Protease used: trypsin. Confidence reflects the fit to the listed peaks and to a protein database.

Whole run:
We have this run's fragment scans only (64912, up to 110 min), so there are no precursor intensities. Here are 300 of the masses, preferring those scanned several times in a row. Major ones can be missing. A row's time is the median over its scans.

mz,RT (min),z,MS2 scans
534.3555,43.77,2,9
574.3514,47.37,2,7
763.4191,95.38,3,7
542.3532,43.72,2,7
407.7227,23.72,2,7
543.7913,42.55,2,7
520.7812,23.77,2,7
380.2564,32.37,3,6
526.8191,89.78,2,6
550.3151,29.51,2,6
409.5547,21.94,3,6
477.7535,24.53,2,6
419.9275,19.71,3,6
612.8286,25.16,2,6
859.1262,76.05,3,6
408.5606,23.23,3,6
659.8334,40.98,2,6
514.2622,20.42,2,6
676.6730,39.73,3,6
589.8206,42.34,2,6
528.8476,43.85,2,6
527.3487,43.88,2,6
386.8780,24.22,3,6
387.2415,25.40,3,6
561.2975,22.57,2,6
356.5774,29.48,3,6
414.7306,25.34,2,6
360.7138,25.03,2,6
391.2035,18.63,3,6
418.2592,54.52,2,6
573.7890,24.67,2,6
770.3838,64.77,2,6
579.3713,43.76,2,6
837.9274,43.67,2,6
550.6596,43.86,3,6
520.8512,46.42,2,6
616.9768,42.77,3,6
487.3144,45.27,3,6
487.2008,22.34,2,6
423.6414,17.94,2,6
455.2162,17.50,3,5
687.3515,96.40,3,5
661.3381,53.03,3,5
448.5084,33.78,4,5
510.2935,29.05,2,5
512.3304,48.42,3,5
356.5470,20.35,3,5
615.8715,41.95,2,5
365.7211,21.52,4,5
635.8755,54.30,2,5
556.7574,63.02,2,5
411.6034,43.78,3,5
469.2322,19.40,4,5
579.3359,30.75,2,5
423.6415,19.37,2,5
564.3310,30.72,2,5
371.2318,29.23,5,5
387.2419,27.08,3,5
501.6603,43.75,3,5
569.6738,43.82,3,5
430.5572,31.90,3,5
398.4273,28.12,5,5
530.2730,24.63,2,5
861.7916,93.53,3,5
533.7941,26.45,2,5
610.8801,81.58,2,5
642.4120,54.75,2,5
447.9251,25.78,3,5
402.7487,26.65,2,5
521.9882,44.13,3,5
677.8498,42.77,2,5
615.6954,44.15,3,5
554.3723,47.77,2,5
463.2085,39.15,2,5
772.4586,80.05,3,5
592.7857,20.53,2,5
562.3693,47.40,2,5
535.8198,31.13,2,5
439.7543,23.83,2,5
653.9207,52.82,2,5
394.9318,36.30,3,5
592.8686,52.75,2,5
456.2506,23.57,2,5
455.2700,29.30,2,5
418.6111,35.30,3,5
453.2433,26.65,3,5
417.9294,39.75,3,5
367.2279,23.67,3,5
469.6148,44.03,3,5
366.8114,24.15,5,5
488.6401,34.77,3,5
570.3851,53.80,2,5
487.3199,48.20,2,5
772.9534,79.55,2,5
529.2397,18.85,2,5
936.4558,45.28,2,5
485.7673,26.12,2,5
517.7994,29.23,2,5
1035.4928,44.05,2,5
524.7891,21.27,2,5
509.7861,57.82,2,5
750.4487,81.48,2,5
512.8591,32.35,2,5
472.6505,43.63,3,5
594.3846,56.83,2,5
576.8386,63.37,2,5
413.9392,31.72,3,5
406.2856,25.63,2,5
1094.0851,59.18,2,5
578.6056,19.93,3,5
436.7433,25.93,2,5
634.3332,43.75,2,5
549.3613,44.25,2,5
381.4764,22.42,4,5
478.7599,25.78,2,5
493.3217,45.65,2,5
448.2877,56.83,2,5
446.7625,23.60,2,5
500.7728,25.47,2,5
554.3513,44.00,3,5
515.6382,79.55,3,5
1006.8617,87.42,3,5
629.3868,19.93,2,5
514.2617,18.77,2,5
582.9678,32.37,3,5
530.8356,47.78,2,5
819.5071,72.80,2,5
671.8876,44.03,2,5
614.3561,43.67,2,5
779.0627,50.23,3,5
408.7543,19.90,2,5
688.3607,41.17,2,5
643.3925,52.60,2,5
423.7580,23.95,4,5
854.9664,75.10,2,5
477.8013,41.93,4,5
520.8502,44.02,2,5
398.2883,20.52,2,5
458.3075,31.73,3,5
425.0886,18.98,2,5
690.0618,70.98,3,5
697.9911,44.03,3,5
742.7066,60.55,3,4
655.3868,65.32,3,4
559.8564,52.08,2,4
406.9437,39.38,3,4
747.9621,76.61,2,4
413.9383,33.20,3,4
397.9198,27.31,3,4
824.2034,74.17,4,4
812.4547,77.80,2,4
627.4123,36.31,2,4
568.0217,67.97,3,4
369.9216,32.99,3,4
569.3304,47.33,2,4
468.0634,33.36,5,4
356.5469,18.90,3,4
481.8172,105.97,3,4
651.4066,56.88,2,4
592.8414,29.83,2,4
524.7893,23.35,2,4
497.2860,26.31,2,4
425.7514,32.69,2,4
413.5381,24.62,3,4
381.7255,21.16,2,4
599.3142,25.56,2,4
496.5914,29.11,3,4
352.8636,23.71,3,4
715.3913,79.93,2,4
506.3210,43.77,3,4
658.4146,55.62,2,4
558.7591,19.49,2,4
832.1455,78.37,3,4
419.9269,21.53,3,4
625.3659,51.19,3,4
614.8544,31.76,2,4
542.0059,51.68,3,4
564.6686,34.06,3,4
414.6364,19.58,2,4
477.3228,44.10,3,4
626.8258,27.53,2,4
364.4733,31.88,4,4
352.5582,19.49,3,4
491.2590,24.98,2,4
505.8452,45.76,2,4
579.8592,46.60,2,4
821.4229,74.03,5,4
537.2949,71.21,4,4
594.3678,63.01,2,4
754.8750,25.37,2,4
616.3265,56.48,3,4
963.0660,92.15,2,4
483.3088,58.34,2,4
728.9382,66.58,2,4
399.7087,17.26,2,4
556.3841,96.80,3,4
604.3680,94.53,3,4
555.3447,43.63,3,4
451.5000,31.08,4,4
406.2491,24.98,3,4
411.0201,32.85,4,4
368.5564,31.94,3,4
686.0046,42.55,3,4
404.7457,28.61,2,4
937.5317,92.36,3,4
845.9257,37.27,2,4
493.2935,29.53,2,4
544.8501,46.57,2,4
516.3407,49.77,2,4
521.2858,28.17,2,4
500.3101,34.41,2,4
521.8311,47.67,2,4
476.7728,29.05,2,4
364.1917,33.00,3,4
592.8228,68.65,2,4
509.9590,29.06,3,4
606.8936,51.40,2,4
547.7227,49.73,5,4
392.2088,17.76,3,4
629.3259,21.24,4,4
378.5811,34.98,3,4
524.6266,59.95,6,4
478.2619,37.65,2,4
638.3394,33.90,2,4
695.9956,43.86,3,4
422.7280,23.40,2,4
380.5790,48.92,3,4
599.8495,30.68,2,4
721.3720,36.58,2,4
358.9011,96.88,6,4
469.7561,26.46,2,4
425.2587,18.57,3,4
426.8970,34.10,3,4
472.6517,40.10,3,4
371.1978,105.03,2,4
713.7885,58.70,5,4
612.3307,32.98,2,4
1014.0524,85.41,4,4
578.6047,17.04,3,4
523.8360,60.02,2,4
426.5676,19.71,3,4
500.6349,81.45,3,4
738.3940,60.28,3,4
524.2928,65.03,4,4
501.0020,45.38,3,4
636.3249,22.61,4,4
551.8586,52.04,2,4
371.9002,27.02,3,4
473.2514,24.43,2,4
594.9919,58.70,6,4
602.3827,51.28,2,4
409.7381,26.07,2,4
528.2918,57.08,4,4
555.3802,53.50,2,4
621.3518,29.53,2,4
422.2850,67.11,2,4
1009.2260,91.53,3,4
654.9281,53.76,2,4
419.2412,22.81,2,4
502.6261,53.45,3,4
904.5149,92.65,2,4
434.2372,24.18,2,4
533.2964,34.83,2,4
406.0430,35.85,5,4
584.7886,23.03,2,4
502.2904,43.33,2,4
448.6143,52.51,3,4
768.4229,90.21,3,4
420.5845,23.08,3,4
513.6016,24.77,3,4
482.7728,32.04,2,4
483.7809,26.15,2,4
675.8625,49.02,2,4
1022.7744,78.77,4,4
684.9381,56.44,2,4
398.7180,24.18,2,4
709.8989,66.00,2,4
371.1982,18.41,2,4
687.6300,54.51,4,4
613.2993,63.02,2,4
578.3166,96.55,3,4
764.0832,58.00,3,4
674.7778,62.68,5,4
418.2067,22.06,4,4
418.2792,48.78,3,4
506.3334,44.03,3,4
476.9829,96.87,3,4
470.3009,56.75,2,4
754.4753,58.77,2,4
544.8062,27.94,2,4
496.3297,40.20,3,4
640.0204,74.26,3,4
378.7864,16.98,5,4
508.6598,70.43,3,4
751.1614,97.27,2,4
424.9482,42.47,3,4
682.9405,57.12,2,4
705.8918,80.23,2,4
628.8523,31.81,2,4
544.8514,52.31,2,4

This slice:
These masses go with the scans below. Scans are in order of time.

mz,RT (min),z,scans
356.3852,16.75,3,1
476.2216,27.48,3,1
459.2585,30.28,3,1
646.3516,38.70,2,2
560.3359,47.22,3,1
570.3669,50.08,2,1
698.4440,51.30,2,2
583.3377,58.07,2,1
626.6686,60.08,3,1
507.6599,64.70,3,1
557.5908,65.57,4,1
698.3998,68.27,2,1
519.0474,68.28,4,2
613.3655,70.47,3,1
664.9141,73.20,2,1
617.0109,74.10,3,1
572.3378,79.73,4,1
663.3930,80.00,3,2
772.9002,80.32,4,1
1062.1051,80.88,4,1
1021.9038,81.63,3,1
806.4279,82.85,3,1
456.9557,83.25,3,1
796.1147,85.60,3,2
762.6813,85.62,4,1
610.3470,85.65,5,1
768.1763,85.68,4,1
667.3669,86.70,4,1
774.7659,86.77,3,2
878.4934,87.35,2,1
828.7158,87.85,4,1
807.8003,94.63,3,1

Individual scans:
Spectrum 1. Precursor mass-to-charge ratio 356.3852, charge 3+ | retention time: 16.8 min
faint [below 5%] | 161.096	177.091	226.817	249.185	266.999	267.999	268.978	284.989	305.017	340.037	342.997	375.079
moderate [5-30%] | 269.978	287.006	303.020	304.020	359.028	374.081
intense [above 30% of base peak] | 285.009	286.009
Candidates: unknown

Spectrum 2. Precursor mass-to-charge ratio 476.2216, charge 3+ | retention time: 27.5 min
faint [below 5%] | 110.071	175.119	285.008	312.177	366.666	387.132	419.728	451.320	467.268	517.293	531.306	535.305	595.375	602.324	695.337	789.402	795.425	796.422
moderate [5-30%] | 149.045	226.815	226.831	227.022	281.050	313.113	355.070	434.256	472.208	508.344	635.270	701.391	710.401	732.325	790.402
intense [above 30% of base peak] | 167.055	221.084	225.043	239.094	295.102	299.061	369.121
Candidates:
1. [TMTpro]-ETC[Carbamidomethyl]PYC[Carbamidomethyl]HR | fairly high
What each peak is:
175.119  y1 +R
312.177  y2 +H
472.208  y3 +C[Carbamidomethyl]
635.270  y4 +Y
732.325  y5 +P
366.666  y5^2
434.256  b1 +[TMTpro]-E
535.305  b2 +T
695.337  b3 +C[Carbamidomethyl]
517.293  b2-H2O
110.071  imm H

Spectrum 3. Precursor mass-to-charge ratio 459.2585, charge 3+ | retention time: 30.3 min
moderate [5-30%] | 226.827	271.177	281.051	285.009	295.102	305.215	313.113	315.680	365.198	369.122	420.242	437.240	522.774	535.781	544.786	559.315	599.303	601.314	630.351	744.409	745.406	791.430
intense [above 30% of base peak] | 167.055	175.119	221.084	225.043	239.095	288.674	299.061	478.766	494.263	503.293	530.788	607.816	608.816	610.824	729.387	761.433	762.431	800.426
Candidates:
1. [TMTpro]-DRAPENTLR | high
What each peak is:
175.119  y1 +R
503.293  y4 +NTL
729.387  y6 +PE
365.198  y6^2
800.426  y7 +A
478.766  y8^2 +R
420.242  b1 +[TMTpro]-D
288.674  b2^2 +R
437.240  b5^2 +APE
494.263  b6^2 +N
544.786  b7^2 +T
271.177  y2-NH3
559.315  b2-NH3
630.351  b3-NH3
315.680  b3-NH3^2
535.781  b7-H2O^2
305.215  whole tag

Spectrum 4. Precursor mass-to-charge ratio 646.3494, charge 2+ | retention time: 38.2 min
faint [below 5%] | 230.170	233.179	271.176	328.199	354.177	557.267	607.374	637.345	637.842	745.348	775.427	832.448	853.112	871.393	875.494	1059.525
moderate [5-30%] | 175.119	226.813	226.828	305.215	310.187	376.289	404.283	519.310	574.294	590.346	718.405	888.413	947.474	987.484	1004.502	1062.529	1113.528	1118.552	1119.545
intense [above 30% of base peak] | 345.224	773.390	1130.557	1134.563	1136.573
Candidates:
1. [TMTpro]-VDAQGGDGIR | high
What each peak is:
175.119  y1 +R
345.224  y3 +GI
574.294  y6 +GGD
773.390  y8 +AQ
888.413  y9 +D
404.283  b1 +[TMTpro]-V
519.310  b2 +D
590.346  b3 +A
718.405  b4 +Q
775.427  b5 +G
832.448  b6 +G
947.474  b7 +D
1004.502  b8 +G
271.176  y2-NH3
328.199  y3-NH3
557.267  y6-NH3
871.393  y9-NH3
376.289  a1
637.345  prec-H2O^2
637.842  prec-NH3^2
305.215  whole tag

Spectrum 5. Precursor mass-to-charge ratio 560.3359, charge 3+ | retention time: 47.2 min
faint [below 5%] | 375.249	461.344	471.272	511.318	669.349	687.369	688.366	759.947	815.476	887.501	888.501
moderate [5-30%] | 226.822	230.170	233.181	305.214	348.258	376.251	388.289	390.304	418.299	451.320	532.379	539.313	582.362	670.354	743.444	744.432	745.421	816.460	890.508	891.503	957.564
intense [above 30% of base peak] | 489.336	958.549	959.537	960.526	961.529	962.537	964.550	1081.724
Candidates: not identified

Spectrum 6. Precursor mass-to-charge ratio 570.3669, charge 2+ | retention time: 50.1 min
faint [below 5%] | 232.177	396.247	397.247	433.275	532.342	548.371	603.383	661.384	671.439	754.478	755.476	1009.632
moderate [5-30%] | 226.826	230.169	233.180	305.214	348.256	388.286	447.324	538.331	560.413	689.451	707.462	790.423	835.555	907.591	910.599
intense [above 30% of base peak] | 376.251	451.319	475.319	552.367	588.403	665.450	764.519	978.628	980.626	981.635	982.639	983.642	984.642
Candidates: not identified

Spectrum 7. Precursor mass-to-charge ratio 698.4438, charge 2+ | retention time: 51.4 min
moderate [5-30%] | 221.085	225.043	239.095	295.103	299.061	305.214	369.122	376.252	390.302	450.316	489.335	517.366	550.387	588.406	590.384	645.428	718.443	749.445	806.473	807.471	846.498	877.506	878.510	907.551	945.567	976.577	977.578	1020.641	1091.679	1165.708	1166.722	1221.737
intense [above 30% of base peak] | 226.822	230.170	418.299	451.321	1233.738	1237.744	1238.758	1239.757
Candidates:
1. [TMTpro]-ALTGAQVK[TMTpro] | high
What each peak is:
451.321  y1 +K[TMTpro]
550.387  y2 +V
907.551  y6
1020.641  y7 +L
376.252  b1 +[TMTpro]-A
489.335  b2 +L
590.384  b3 +T
718.443  b5 +GA
846.498  b6 +Q
945.567  b7 +V
305.214  whole tag

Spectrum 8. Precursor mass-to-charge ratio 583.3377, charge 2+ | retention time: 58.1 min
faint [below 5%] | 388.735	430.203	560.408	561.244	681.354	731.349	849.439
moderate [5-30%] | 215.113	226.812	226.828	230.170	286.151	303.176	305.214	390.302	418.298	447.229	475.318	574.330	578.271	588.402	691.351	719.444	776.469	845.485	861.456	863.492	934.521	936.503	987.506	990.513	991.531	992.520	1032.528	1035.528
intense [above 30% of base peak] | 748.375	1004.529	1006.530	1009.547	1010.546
Candidates:
1. [TMTpro]-IGLMGSAGR | high
What each peak is:
303.176  y3 +AGR
447.229  y5 +GS
578.271  y6 +M
691.351  y7 +L
748.375  y8 +G
418.298  b1 +[TMTpro]-I
475.318  b2 +G
588.402  b3 +L
719.444  b4 +M
776.469  b5 +G
863.492  b6 +S
934.521  b7 +A
215.113  y2-NH3
286.151  y3-NH3
430.203  y5-NH3
561.244  y6-NH3
731.349  y8-NH3
845.485  b6-H2O
390.302  a1
560.408  a3
574.330  prec-H2O^2
305.214  whole tag

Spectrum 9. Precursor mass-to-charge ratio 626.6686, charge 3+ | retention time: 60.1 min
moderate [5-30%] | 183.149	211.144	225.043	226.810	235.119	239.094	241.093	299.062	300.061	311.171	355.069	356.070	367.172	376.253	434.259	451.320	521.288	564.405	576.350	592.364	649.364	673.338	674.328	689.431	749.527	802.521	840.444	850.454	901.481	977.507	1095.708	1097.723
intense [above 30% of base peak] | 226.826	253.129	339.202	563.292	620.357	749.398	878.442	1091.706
Candidates:
1. [TMTpro]-ESVEEVPLQPVNPH | high
What each peak is:
253.129  y2 +PH
367.172  y3 +N
563.292  y5 +PV
901.481  y8 +PLQ
434.259  b1 +[TMTpro]-E
521.288  b2 +S
620.357  b3 +V
749.398  b4 +E
878.442  b5 +E
977.507  b6 +V
235.119  y2-H2O
674.328  y6-NH3
592.364  a3
183.149  internal PL-CO
211.144  internal PL
311.171  internal PVN
339.202  internal PLQ
649.364  internal PLQPVN

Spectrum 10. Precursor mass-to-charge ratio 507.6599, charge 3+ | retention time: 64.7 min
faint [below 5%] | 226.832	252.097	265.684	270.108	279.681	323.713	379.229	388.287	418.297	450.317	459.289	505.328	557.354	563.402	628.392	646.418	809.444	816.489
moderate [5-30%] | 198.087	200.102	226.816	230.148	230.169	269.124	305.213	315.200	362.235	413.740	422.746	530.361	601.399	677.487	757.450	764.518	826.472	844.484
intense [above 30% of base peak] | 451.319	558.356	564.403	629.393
Candidates:
1. [TMTpro]-GPVAQSILK[TMTpro] | high
What each peak is:
451.319  y1 +K[TMTpro]
564.403  y2 +L
677.487  y3 +I
764.518  y4 +S
362.235  b1 +[TMTpro]-G
459.289  b2 +P
558.356  b3 +V
629.393  b4 +A
757.450  b5 +Q
844.484  b6 +S
826.472  b6-H2O
530.361  a3
601.399  a4
816.489  a6
200.102  internal AQ
305.213  whole tag

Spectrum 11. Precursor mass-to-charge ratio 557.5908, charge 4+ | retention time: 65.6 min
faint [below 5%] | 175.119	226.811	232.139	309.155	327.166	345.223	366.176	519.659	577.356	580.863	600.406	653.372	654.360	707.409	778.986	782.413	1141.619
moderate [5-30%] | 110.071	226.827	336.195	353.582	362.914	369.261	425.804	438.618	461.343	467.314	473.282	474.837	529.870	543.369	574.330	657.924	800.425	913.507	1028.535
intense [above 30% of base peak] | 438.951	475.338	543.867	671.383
Candidates:
1. [TMTpro]-K[TMTpro]IVHIDIEPTQIGR | high
What each peak is:
175.119  y1 +R
232.139  y2 +G
345.223  y3 +I
473.282  y4 +Q
574.330  y5 +T
671.383  y6 +P
336.195  y6^2
800.425  y7 +E
913.507  y8 +I
1028.535  y9 +D
1141.619  y10 +I
369.261  b1^2 +[TMTpro]-K[TMTpro]
425.804  b2^2 +I
475.338  b3^2 +V
543.867  b4^2 +H
362.914  b4^3
600.406  b5^2 +I
657.924  b6^2 +D
438.951  b6^3
778.986  b8^2 +IE
519.659  b8^3
653.372  y6-H2O
654.360  y6-NH3
782.413  y7-H2O
309.155  internal PTQ-H2O
327.166  internal PTQ
366.176  internal HID
110.071  imm H

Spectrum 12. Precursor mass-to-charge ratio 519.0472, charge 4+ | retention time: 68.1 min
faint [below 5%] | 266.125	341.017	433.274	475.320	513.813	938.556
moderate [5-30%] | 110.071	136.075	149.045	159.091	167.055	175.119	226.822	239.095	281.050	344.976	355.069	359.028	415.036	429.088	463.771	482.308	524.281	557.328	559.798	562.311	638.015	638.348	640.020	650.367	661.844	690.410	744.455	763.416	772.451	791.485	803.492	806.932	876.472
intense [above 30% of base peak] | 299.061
Candidates:
1. [TMTpro]-RSPEWSAFGIRPPLR | high
What each peak is:
175.119  y1 +R
482.308  y4 +PPL
513.813  y9^2
557.328  y10^2 +S
650.367  y11^2 +W
763.416  y13^2 +PE
806.932  y14^2 +S
524.281  b6^2
559.798  b7^2 +A
661.844  b9^2 +FG
791.485  y7-NH3
938.556  y8-NH3
159.091  imm W

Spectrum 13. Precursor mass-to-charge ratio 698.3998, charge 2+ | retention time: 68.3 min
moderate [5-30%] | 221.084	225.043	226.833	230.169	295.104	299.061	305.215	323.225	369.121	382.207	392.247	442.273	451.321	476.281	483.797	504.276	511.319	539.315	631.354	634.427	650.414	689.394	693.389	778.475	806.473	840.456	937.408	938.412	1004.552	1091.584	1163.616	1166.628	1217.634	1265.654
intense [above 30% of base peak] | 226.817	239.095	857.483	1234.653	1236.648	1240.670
Candidates:
1. [TMTpro]-SFPGINSLTR | high
What each peak is:
476.281  y4
857.483  y8
1004.552  y9 +F
392.247  b1 +[TMTpro]-S
539.315  b2 +F
693.389  b4 +PG
806.473  b5 +I
840.456  y8-NH3
511.319  a2
778.475  a5
689.394  prec-H2O^2
382.207  internal PGIN
305.215  whole tag

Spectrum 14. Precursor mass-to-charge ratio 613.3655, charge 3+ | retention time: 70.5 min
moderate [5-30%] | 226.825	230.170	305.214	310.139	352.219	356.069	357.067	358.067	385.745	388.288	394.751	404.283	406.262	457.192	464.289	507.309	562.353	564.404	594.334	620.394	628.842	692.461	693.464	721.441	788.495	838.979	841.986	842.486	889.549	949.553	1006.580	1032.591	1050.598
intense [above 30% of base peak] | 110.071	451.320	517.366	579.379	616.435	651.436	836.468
Candidates:
1. [TMTpro]-TTLTDLTHSLK[TMTpro] | high
What each peak is:
451.320  y1 +K[TMTpro]
564.404  y2 +L
651.436  y3 +S
788.495  y4 +H
394.751  y4^2
889.549  y5 +T
406.262  b1 +[TMTpro]-T
507.309  b2 +T
620.394  b3 +L
721.441  b4 +T
836.468  b5 +D
949.553  b6 +L
1050.598  b7 +T
594.334  b8^2 +H
385.745  y4-H2O^2
1032.591  b7-H2O
628.842  b9-H2O^2
110.071  imm H
305.214  whole tag

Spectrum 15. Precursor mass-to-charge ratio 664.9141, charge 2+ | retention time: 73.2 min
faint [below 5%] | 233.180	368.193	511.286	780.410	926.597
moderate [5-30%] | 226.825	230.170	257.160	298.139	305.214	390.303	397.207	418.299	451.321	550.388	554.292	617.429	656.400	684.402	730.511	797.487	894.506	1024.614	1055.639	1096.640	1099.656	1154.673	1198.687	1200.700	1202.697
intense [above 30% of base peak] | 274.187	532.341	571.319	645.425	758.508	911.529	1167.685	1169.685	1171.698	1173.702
Candidates:
1. [TMTpro]-LNIIPAEVR | medium
2. [TMTpro]-INLIPAEVR | very low
These differ only by I and L, which have the same mass.
What each peak is (top candidate):
274.187  y2 +VR
571.319  y5 +PAE
684.402  y6 +I
797.487  y7 +I
911.529  y8 +N
418.299  b1 +[TMTpro]-L
532.341  b2 +N
645.425  b3 +I
758.508  b4 +I
926.597  b6 +PA
1055.639  b7 +E
257.160  y2-NH3
554.292  y5-NH3
894.506  y8-NH3
390.303  a1
617.429  a3
730.511  a4
656.400  prec-NH3^2
298.139  internal PAE
397.207  internal PAEV
305.214  whole tag

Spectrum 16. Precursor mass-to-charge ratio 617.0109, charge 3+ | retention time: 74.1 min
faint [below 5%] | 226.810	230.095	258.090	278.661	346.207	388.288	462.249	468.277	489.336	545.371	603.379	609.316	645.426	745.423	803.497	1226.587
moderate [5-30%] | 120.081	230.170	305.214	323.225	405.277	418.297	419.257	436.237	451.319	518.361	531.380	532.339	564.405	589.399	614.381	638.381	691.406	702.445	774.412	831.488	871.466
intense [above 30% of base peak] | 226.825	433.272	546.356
Candidates:
1. [TMTpro]-IINGEFPC[Carbamidomethyl]YK[TMTpro] | high
What each peak is:
451.319  y1 +K[TMTpro]
614.381  y2 +Y
774.412  y3 +C[Carbamidomethyl]
871.466  y4 +P
436.237  y4^2
418.297  b1 +[TMTpro]-I
531.380  b2 +I
645.426  b3 +N
702.445  b4 +G
831.488  b5 +E
803.497  a5
120.081  imm F
305.214  whole tag

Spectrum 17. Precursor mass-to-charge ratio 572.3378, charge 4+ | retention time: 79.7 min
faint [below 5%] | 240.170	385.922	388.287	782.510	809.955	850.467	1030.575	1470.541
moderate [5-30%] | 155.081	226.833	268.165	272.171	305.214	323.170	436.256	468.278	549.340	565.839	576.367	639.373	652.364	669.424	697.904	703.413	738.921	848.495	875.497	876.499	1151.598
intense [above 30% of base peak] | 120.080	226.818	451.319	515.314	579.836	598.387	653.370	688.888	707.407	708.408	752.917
Candidates:
1. [TMTpro]-YEK[TMTpro]EFAQLAFK[TMTpro] | high
What each peak is:
451.319  y1 +K[TMTpro]
598.387  y2 +F
669.424  y3 +A
782.510  y4 +L
468.278  b1 +[TMTpro]-Y
515.314  b3^2 +EK[TMTpro]
579.836  b4^2 +E
653.370  b5^2 +F
688.888  b6^2 +A
752.917  b7^2 +Q
120.080  imm F
305.214  whole tag

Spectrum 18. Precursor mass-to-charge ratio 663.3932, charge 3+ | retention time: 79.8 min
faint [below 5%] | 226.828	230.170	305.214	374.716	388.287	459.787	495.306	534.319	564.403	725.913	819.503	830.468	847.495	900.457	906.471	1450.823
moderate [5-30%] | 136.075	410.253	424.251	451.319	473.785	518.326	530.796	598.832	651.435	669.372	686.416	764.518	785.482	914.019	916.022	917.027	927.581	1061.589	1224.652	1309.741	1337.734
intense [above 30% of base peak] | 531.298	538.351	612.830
Candidates:
1. [TMTpro]-RAQ[Deamidated]SVVDYLISK[TMTpro] | fairly high
What each peak is:
451.319  y1 +K[TMTpro]
538.351  y2 +S
651.435  y3 +I
764.518  y4 +L
927.581  y5 +Y
374.716  b4^2
847.495  b5 +V
424.251  b5^2
473.785  b6^2 +V
1061.589  b7 +D
531.298  b7^2
1224.652  b8 +Y
612.830  b8^2
1337.734  b9 +L
669.372  b9^2
1450.823  b10 +I
725.913  b10^2
830.468  b5-NH3
819.503  a5
1309.741  a9
136.075  imm Y
305.214  whole tag

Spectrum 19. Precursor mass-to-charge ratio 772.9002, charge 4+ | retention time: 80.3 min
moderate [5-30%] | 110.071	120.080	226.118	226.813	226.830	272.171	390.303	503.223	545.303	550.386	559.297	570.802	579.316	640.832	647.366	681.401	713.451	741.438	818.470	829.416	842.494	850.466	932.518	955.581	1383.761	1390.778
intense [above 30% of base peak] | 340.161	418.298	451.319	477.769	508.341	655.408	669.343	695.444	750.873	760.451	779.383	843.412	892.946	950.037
Candidates:
1. [TMTpro]-ENVIHGYYGYGQVFPQNYFGK[TMTpro] | high
What each peak is:
451.319  y1 +K[TMTpro]
508.341  y2 +G
655.408  y3 +F
818.470  y4 +Y
932.518  y5 +N
579.316  y7^2 +PQ
647.366  b3 +[TMTpro]-ENV
760.451  b4 +I
477.769  b6^2 +HG
559.297  b7^2 +Y
640.832  b8^2 +Y
669.343  b9^2 +G
750.873  b10^2 +Y
779.383  b11^2 +G
843.412  b12^2 +Q
892.946  b13^2 +V
570.802  y7-NH3^2
226.118  internal PQ
340.161  internal PQN
503.223  internal PQNY
110.071  imm H
120.080  imm F

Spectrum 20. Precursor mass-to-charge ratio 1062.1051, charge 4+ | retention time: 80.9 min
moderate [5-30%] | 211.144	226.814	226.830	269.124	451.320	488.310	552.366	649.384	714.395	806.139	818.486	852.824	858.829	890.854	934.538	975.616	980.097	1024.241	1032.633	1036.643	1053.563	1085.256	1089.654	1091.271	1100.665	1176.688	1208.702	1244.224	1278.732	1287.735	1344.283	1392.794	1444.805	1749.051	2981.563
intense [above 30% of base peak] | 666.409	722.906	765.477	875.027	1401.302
Candidates:
1. [TMTpro]-GRDITEINK[TMTpro]IPLLQTDASINPGNSGGPLVNTK[TMTpro] | medium
2. [TMTpro]-GRDITEINK[TMTpro]IPLIQTDASINPGNSGGPLVNTK[TMTpro] | very low
These differ only by I and L, which have the same mass.
What each peak is (top candidate):
451.320  y1 +K[TMTpro]
552.366  y2 +T
666.409  y3 +N
765.477  y4 +V
975.616  y6 +PL
488.310  y6^2
1032.633  y7 +G
1089.654  y8 +G
1176.688  y9 +S
1444.805  y12 +PGN
722.906  y12^2
818.486  b9^2
1749.051  b10 +I
875.027  b10^2
980.097  b12^2 +PL
1036.643  b13^2 +L
1100.665  b14^2 +Q
1208.702  b16^2 +TD
806.139  b16^3
1244.224  b17^2 +A
1287.735  b18^2 +S
858.829  b18^3
1344.283  b19^2 +I
1401.302  b20^2 +N
934.538  b20^3
649.384  y3-NH3
714.395  y12-NH3^2
1278.732  b18-H2O^2
1392.794  b20-NH3^2
211.144  internal IP
269.124  internal NPG

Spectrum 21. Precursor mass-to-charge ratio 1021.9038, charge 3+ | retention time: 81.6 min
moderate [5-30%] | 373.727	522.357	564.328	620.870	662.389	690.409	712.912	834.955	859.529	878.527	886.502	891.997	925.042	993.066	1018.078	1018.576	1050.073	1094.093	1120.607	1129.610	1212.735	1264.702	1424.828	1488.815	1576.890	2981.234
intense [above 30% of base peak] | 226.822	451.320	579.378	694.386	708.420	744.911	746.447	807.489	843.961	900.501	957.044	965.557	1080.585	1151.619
Candidates:
1. [TMTpro]-RLGDLPGNLM[Oxidation]TPTILADSAVEGAK[TMTpro] | high
What each peak is:
451.320  y1 +K[TMTpro]
522.357  y2 +A
579.378  y3 +G
708.420  y4 +E
807.489  y5 +V
878.527  y6 +A
965.557  y7 +S
1080.585  y8 +D
1151.619  y9 +A
1264.702  y10 +L
746.447  b4
373.727  b4^2
859.529  b5 +L
564.328  b8^2 +PGN
620.870  b9^2 +L
694.386  b10^2 +M[Oxidation]
1488.815  b11 +T
744.911  b11^2
843.961  b13^2 +PT
900.501  b14^2 +I
957.044  b15^2 +L
1050.073  b17^2 +AD
690.409  y4-H2O
1094.093  y19-H2O^2
834.955  b13-H2O^2
891.997  b14-NH3^2
1120.607  b19-NH3^2

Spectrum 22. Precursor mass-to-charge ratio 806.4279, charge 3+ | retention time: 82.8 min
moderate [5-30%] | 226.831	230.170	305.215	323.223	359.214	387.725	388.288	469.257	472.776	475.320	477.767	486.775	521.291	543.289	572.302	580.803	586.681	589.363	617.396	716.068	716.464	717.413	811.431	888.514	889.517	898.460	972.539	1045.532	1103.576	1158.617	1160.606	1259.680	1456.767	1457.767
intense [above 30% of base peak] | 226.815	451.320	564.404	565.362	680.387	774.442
Candidates:
1. [TMTpro]-GINQGPTMGVIFSMN[Deamidated]NK[TMTpro] | fairly high
2. [TMTpro]-GINQGPTMGVIFSMNN[Deamidated]K[TMTpro] | very low
The fragments leave the site open.
What each peak is (top candidate):
451.320  y1 +K[TMTpro]
565.362  y2 +N
680.387  y3 +N[Deamidated]
811.431  y4 +M
898.460  y5 +S
1045.532  y6 +F
1158.617  y7 +I
475.320  b2 +[TMTpro]-GI
589.363  b3 +N
717.413  b4 +Q
774.442  b5 +G
972.539  b7 +PT
1103.576  b8 +M
1160.606  b9 +G
1259.680  b10 +V
305.215  whole tag

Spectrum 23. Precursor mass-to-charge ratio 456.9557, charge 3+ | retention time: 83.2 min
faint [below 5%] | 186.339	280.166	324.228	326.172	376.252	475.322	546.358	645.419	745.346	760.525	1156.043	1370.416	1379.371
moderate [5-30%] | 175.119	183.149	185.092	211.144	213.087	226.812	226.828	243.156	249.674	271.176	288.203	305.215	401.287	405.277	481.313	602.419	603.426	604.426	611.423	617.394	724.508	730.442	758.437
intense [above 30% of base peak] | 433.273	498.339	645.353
Candidates:
1. [TMTpro]-QPDLIPLLR | high
What each peak is:
175.119  y1 +R
288.203  y2 +L
401.287  y3 +L
498.339  y4 +P
249.674  y4^2
611.423  y5 +I
724.508  y6 +L
433.273  b1 +[TMTpro]-Q
645.353  b3 +PD
758.437  b4 +L
271.176  y2-NH3
481.313  y4-NH3
405.277  a1
730.442  a4
183.149  internal IP-CO
185.092  internal PD-CO
211.144  internal IP
213.087  internal PD
324.228  internal LIP
326.172  internal PDL
305.215  whole tag

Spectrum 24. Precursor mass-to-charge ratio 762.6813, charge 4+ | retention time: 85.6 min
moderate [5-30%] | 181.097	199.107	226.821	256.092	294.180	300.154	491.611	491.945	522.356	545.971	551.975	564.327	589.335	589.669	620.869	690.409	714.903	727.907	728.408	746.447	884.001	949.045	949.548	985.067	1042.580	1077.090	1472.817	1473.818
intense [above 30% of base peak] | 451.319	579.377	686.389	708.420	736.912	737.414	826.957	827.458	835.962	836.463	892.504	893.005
Relative to scan 21, this peptide measures about 15.99 Da lighter. Shared peaks include that scan's b4, b8^2, b9^2, y1, y2, y3 and y4. Moved by the same mass, divided by the ion's charge: scan 21's b10^2 to 686.389, b11 to 1472.817, b11^2 to 736.912, b13^2 to 835.962, b14^2 to 892.504.
Candidates:
1. [TMTpro]-RLGDLPGNLMTPTILADSAVEGAK[TMTpro] | high
What each peak is:
451.319  y1 +K[TMTpro]
522.356  y2 +A
579.377  y3 +G
708.420  y4 +E
746.447  b4
564.327  b8^2
620.869  b9^2 +L
686.389  b10^2 +M
1472.817  b11 +T
736.912  b11^2
835.962  b13^2 +PT
892.504  b14^2 +I
949.045  b15^2 +L
690.409  y4-H2O
727.907  b11-H2O^2
826.957  b13-H2O^2
1077.090  b18-NH3^2
181.097  internal TP-H2O
199.107  internal TP
300.154  internal TPT
728.408  b11-H2O^2 M+1
737.414  b11^2 M+1
827.458  b13-H2O^2 M+1
836.463  b13^2 M+1
893.005  b14^2 M+1
1473.818  b11 M+1

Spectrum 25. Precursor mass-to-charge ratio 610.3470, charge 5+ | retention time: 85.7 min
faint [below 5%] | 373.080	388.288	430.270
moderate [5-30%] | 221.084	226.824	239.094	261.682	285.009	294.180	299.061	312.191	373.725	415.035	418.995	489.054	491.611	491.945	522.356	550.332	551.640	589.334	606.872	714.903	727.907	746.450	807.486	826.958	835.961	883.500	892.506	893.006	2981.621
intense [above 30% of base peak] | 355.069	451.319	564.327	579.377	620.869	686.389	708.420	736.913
Same neutral mass as scan 24, at another charge and at about the same time. Recurring here: that scan's b10^2, b11^2, b13^2, b14^2, y1, y2, y3 and y4.
Candidates:
1. [TMTpro]-RLGDLPGNLMTPTILADSAVEGAK[TMTpro] | high
What each peak is:
451.319  y1 +K[TMTpro]
522.356  y2 +A
261.682  y2^2
579.377  y3 +G
708.420  y4 +E
807.486  y5 +V
746.450  b4
373.725  b4^2
430.270  b5^2 +L
564.327  b8^2 +PGN
620.869  b9^2 +L
686.389  b10^2 +M
736.913  b11^2 +T
835.961  b13^2 +PT
892.506  b14^2 +I
727.907  b11-H2O^2
826.958  b13-H2O^2
883.500  b14-H2O^2
294.180  internal PTI-H2O
312.191  internal PTI
893.006  b14^2 M+1

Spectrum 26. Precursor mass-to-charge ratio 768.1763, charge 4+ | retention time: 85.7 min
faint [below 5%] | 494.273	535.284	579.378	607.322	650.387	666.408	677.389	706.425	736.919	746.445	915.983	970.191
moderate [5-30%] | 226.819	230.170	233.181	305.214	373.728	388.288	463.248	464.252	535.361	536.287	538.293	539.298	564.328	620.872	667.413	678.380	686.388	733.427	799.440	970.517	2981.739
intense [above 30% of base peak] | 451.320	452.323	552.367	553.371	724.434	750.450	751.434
Candidates:
1. [TMTpro]-RLGDLPGNLMTPTILADSAVEGAK[TMTpro], carrying a sodium ion in place of a proton (+21.982 Da) at an undetermined site | low
What each peak is:
451.320  y1 +K[TMTpro]
579.378  y3 +GA
494.273  y7^2
799.440  y13^2
746.445  b4
373.728  b4^2
564.328  b8^2
620.872  b9^2 +L
686.388  b10^2 +M
736.919  b11^2 +T
970.517  y7-NH3
677.389  b10-H2O^2
305.214  whole tag

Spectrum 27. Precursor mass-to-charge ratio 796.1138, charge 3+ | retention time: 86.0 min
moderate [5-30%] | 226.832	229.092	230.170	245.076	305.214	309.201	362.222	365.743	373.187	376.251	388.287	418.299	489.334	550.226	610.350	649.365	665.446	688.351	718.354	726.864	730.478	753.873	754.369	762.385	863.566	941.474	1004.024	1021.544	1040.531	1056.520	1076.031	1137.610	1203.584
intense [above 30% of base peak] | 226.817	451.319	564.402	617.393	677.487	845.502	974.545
Candidates:
1. [TMTpro]-ALQLDEYSNNAWLLK[TMTpro] | high
What each peak is:
451.319  y1 +K[TMTpro]
564.402  y2 +L
677.487  y3 +L
863.566  y4 +W
376.251  b1 +[TMTpro]-A
489.334  b2 +L
617.393  b3 +Q
730.478  b4 +L
845.502  b5 +D
974.545  b6 +E
1137.610  b7 +Y
229.092  internal NN
245.076  internal DE
305.214  whole tag

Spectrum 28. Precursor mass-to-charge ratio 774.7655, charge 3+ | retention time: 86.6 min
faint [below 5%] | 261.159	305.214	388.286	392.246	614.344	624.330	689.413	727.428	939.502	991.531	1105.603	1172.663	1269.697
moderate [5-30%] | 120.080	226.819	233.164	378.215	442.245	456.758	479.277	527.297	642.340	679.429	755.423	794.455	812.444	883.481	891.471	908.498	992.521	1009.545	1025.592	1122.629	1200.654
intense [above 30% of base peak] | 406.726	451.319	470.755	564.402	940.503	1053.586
Candidates:
1. [TMTpro]-SSYLGAGLFLTNDDLK[TMTpro] | high
What each peak is:
451.319  y1 +K[TMTpro]
564.402  y2 +L
679.429  y3 +D
794.455  y4 +D
908.498  y5 +N
1009.545  y6 +T
1122.629  y7 +L
1269.697  y8 +F
392.246  b1 +[TMTpro]-S
479.277  b2 +S
642.340  b3 +Y
755.423  b4 +L
812.444  b5 +G
883.481  b6 +A
940.503  b7 +G
1053.586  b8 +L
1200.654  b9 +F
891.471  y5-NH3
991.531  y6-H2O
992.521  y6-NH3
1105.603  y7-NH3
624.330  b3-H2O
614.344  a3
727.428  a4
1025.592  a8
1172.663  a9
233.164  internal LF-CO
261.159  internal LF
120.080  imm F
305.214  whole tag

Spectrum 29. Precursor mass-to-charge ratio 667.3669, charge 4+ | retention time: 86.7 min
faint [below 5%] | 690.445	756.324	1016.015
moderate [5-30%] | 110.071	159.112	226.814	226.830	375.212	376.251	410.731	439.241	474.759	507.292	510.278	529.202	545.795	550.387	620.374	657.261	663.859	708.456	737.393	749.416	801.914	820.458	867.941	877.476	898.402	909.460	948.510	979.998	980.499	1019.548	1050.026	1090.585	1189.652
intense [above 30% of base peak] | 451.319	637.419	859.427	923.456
Candidates:
1. [TMTpro]-AMIEAGAAAVHFEDQLASVK[TMTpro] | high
What each peak is:
451.319  y1 +K[TMTpro]
550.387  y2 +V
637.419  y3 +S
708.456  y4 +A
376.251  b1 +[TMTpro]-A
507.292  b2 +M
620.374  b3 +I
749.416  b4 +E
820.458  b5 +A
877.476  b6 +G
948.510  b7 +A
1019.548  b8 +A
1090.585  b9 +A
1189.652  b10 +V
663.859  b11^2 +H
737.393  b12^2 +F
801.914  b13^2 +E
859.427  b14^2 +D
923.456  b15^2 +Q
979.998  b16^2 +L
690.445  y4-H2O
1050.026  b18-H2O^2
529.202  internal HFED
110.071  imm H
980.499  b16^2 M+1

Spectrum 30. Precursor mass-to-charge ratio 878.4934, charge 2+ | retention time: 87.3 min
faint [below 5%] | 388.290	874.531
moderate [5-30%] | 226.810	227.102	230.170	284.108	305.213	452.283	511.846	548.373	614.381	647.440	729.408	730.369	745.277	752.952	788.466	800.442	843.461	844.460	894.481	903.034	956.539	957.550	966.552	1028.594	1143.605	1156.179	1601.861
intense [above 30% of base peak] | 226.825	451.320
Candidates:
1. [TMTpro]-FYDLIADYK[TMTpro] | high
What each peak is:
451.320  y1 +K[TMTpro]
614.381  y2 +Y
729.408  y3 +D
800.442  y4 +A
452.283  b1 +[TMTpro]-F
730.369  b3 +YD
843.461  b4 +L
956.539  b5 +I
305.213  whole tag
957.550  b5 M+1

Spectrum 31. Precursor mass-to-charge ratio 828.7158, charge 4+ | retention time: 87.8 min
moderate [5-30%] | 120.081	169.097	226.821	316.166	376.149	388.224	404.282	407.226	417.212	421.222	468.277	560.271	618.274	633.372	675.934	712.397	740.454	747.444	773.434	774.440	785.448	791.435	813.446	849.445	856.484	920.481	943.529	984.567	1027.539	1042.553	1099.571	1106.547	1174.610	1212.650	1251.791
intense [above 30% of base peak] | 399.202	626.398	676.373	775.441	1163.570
Candidates:
1. [TMTpro]-YPFTVDFVAPDYIEVPK[TMTpro]AEAK[TMTpro] | fairly high
What each peak is:
1251.791  y6
626.398  y6^2
675.934  y7^2 +V
740.454  y8^2 +E
984.567  y12^2
468.277  b1 +[TMTpro]-Y
712.397  b3 +PF
813.446  b4 +T
1027.539  b6 +VD
1174.610  b7 +F
785.448  a4
376.149  internal PDY
560.271  internal PFTVD
618.274  internal PDYIE
120.081  imm F

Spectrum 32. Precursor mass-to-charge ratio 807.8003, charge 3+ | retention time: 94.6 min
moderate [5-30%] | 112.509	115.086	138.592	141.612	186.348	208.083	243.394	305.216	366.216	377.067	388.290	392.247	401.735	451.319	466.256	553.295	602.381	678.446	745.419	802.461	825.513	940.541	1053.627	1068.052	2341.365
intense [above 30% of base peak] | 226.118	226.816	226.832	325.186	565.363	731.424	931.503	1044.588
Candidates:
1. [TMTpro]-SPLEAELPQVLDFLNK[TMTpro] | high
What each peak is:
451.319  y1 +K[TMTpro]
565.363  y2 +N
678.446  y3 +L
825.513  y4 +F
940.541  y5 +D
1053.627  y6 +L
392.247  b1 +[TMTpro]-S
602.381  b3 +PL
731.424  b4 +E
802.461  b5 +A
931.503  b6 +E
1044.588  b7 +L
226.118  internal PQ
325.186  internal PQV
553.295  internal PQVLD
305.216  whole tag

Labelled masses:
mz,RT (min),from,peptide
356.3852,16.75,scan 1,unknown
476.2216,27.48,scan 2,[TMTpro]-ETC[Carbamidomethyl]PYC[Carbamidomethyl]HR
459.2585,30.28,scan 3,[TMTpro]-DRAPENTLR
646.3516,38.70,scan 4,[TMTpro]-VDAQGGDGIR
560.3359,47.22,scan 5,unknown
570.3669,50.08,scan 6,unknown
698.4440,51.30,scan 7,[TMTpro]-ALTGAQVK[TMTpro]
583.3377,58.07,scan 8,[TMTpro]-IGLMGSAGR
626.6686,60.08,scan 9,[TMTpro]-ESVEEVPLQPVNPH
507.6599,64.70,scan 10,[TMTpro]-GPVAQSILK[TMTpro]
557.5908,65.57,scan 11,[TMTpro]-K[TMTpro]IVHIDIEPTQIGR
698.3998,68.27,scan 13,[TMTpro]-SFPGINSLTR
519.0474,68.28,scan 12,[TMTpro]-RSPEWSAFGIRPPLR
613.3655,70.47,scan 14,[TMTpro]-TTLTDLTHSLK[TMTpro]
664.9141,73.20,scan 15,[TMTpro]-LNIIPAEVR (I or L uncertain)
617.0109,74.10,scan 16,[TMTpro]-IINGEFPC[Carbamidomethyl]YK[TMTpro]
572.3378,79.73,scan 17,[TMTpro]-YEK[TMTpro]EFAQLAFK[TMTpro]
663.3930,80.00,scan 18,[TMTpro]-RAQ[Deamidated]SVVDYLISK[TMTpro]
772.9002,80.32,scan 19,[TMTpro]-ENVIHGYYGYGQVFPQNYFGK[TMTpro]
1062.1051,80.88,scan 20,[TMTpro]-GRDITEINK[TMTpro]IPLLQTDASINPGNSGGPLVNTK[TMTpro] (I or L uncertain)
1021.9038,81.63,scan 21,[TMTpro]-RLGDLPGNLM[Oxidation]TPTILADSAVEGAK[TMTpro]
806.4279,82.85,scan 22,[TMTpro]-GINQGPTMGVIFSMN[Deamidated]NK[TMTpro] (site uncertain)
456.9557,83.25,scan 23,[TMTpro]-QPDLIPLLR
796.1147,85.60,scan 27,[TMTpro]-ALQLDEYSNNAWLLK[TMTpro]
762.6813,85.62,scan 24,[TMTpro]-RLGDLPGNLMTPTILADSAVEGAK[TMTpro]
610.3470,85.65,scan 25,[TMTpro]-RLGDLPGNLMTPTILADSAVEGAK[TMTpro]
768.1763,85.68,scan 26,"[TMTpro]-RLGDLPGNLMTPTILADSAVEGAK[TMTpro] plus a sodium ion in place of a proton (+21.982 Da), site not determined (only a guess)"
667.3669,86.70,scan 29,[TMTpro]-AMIEAGAAAVHFEDQLASVK[TMTpro]
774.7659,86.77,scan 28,[TMTpro]-SSYLGAGLFLTNDDLK[TMTpro]
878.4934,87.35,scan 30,[TMTpro]-FYDLIADYK[TMTpro]
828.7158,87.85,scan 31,[TMTpro]-YPFTVDFVAPDYIEVPK[TMTpro]AEAK[TMTpro]
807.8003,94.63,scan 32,[TMTpro]-SPLEAELPQVLDFLNK[TMTpro]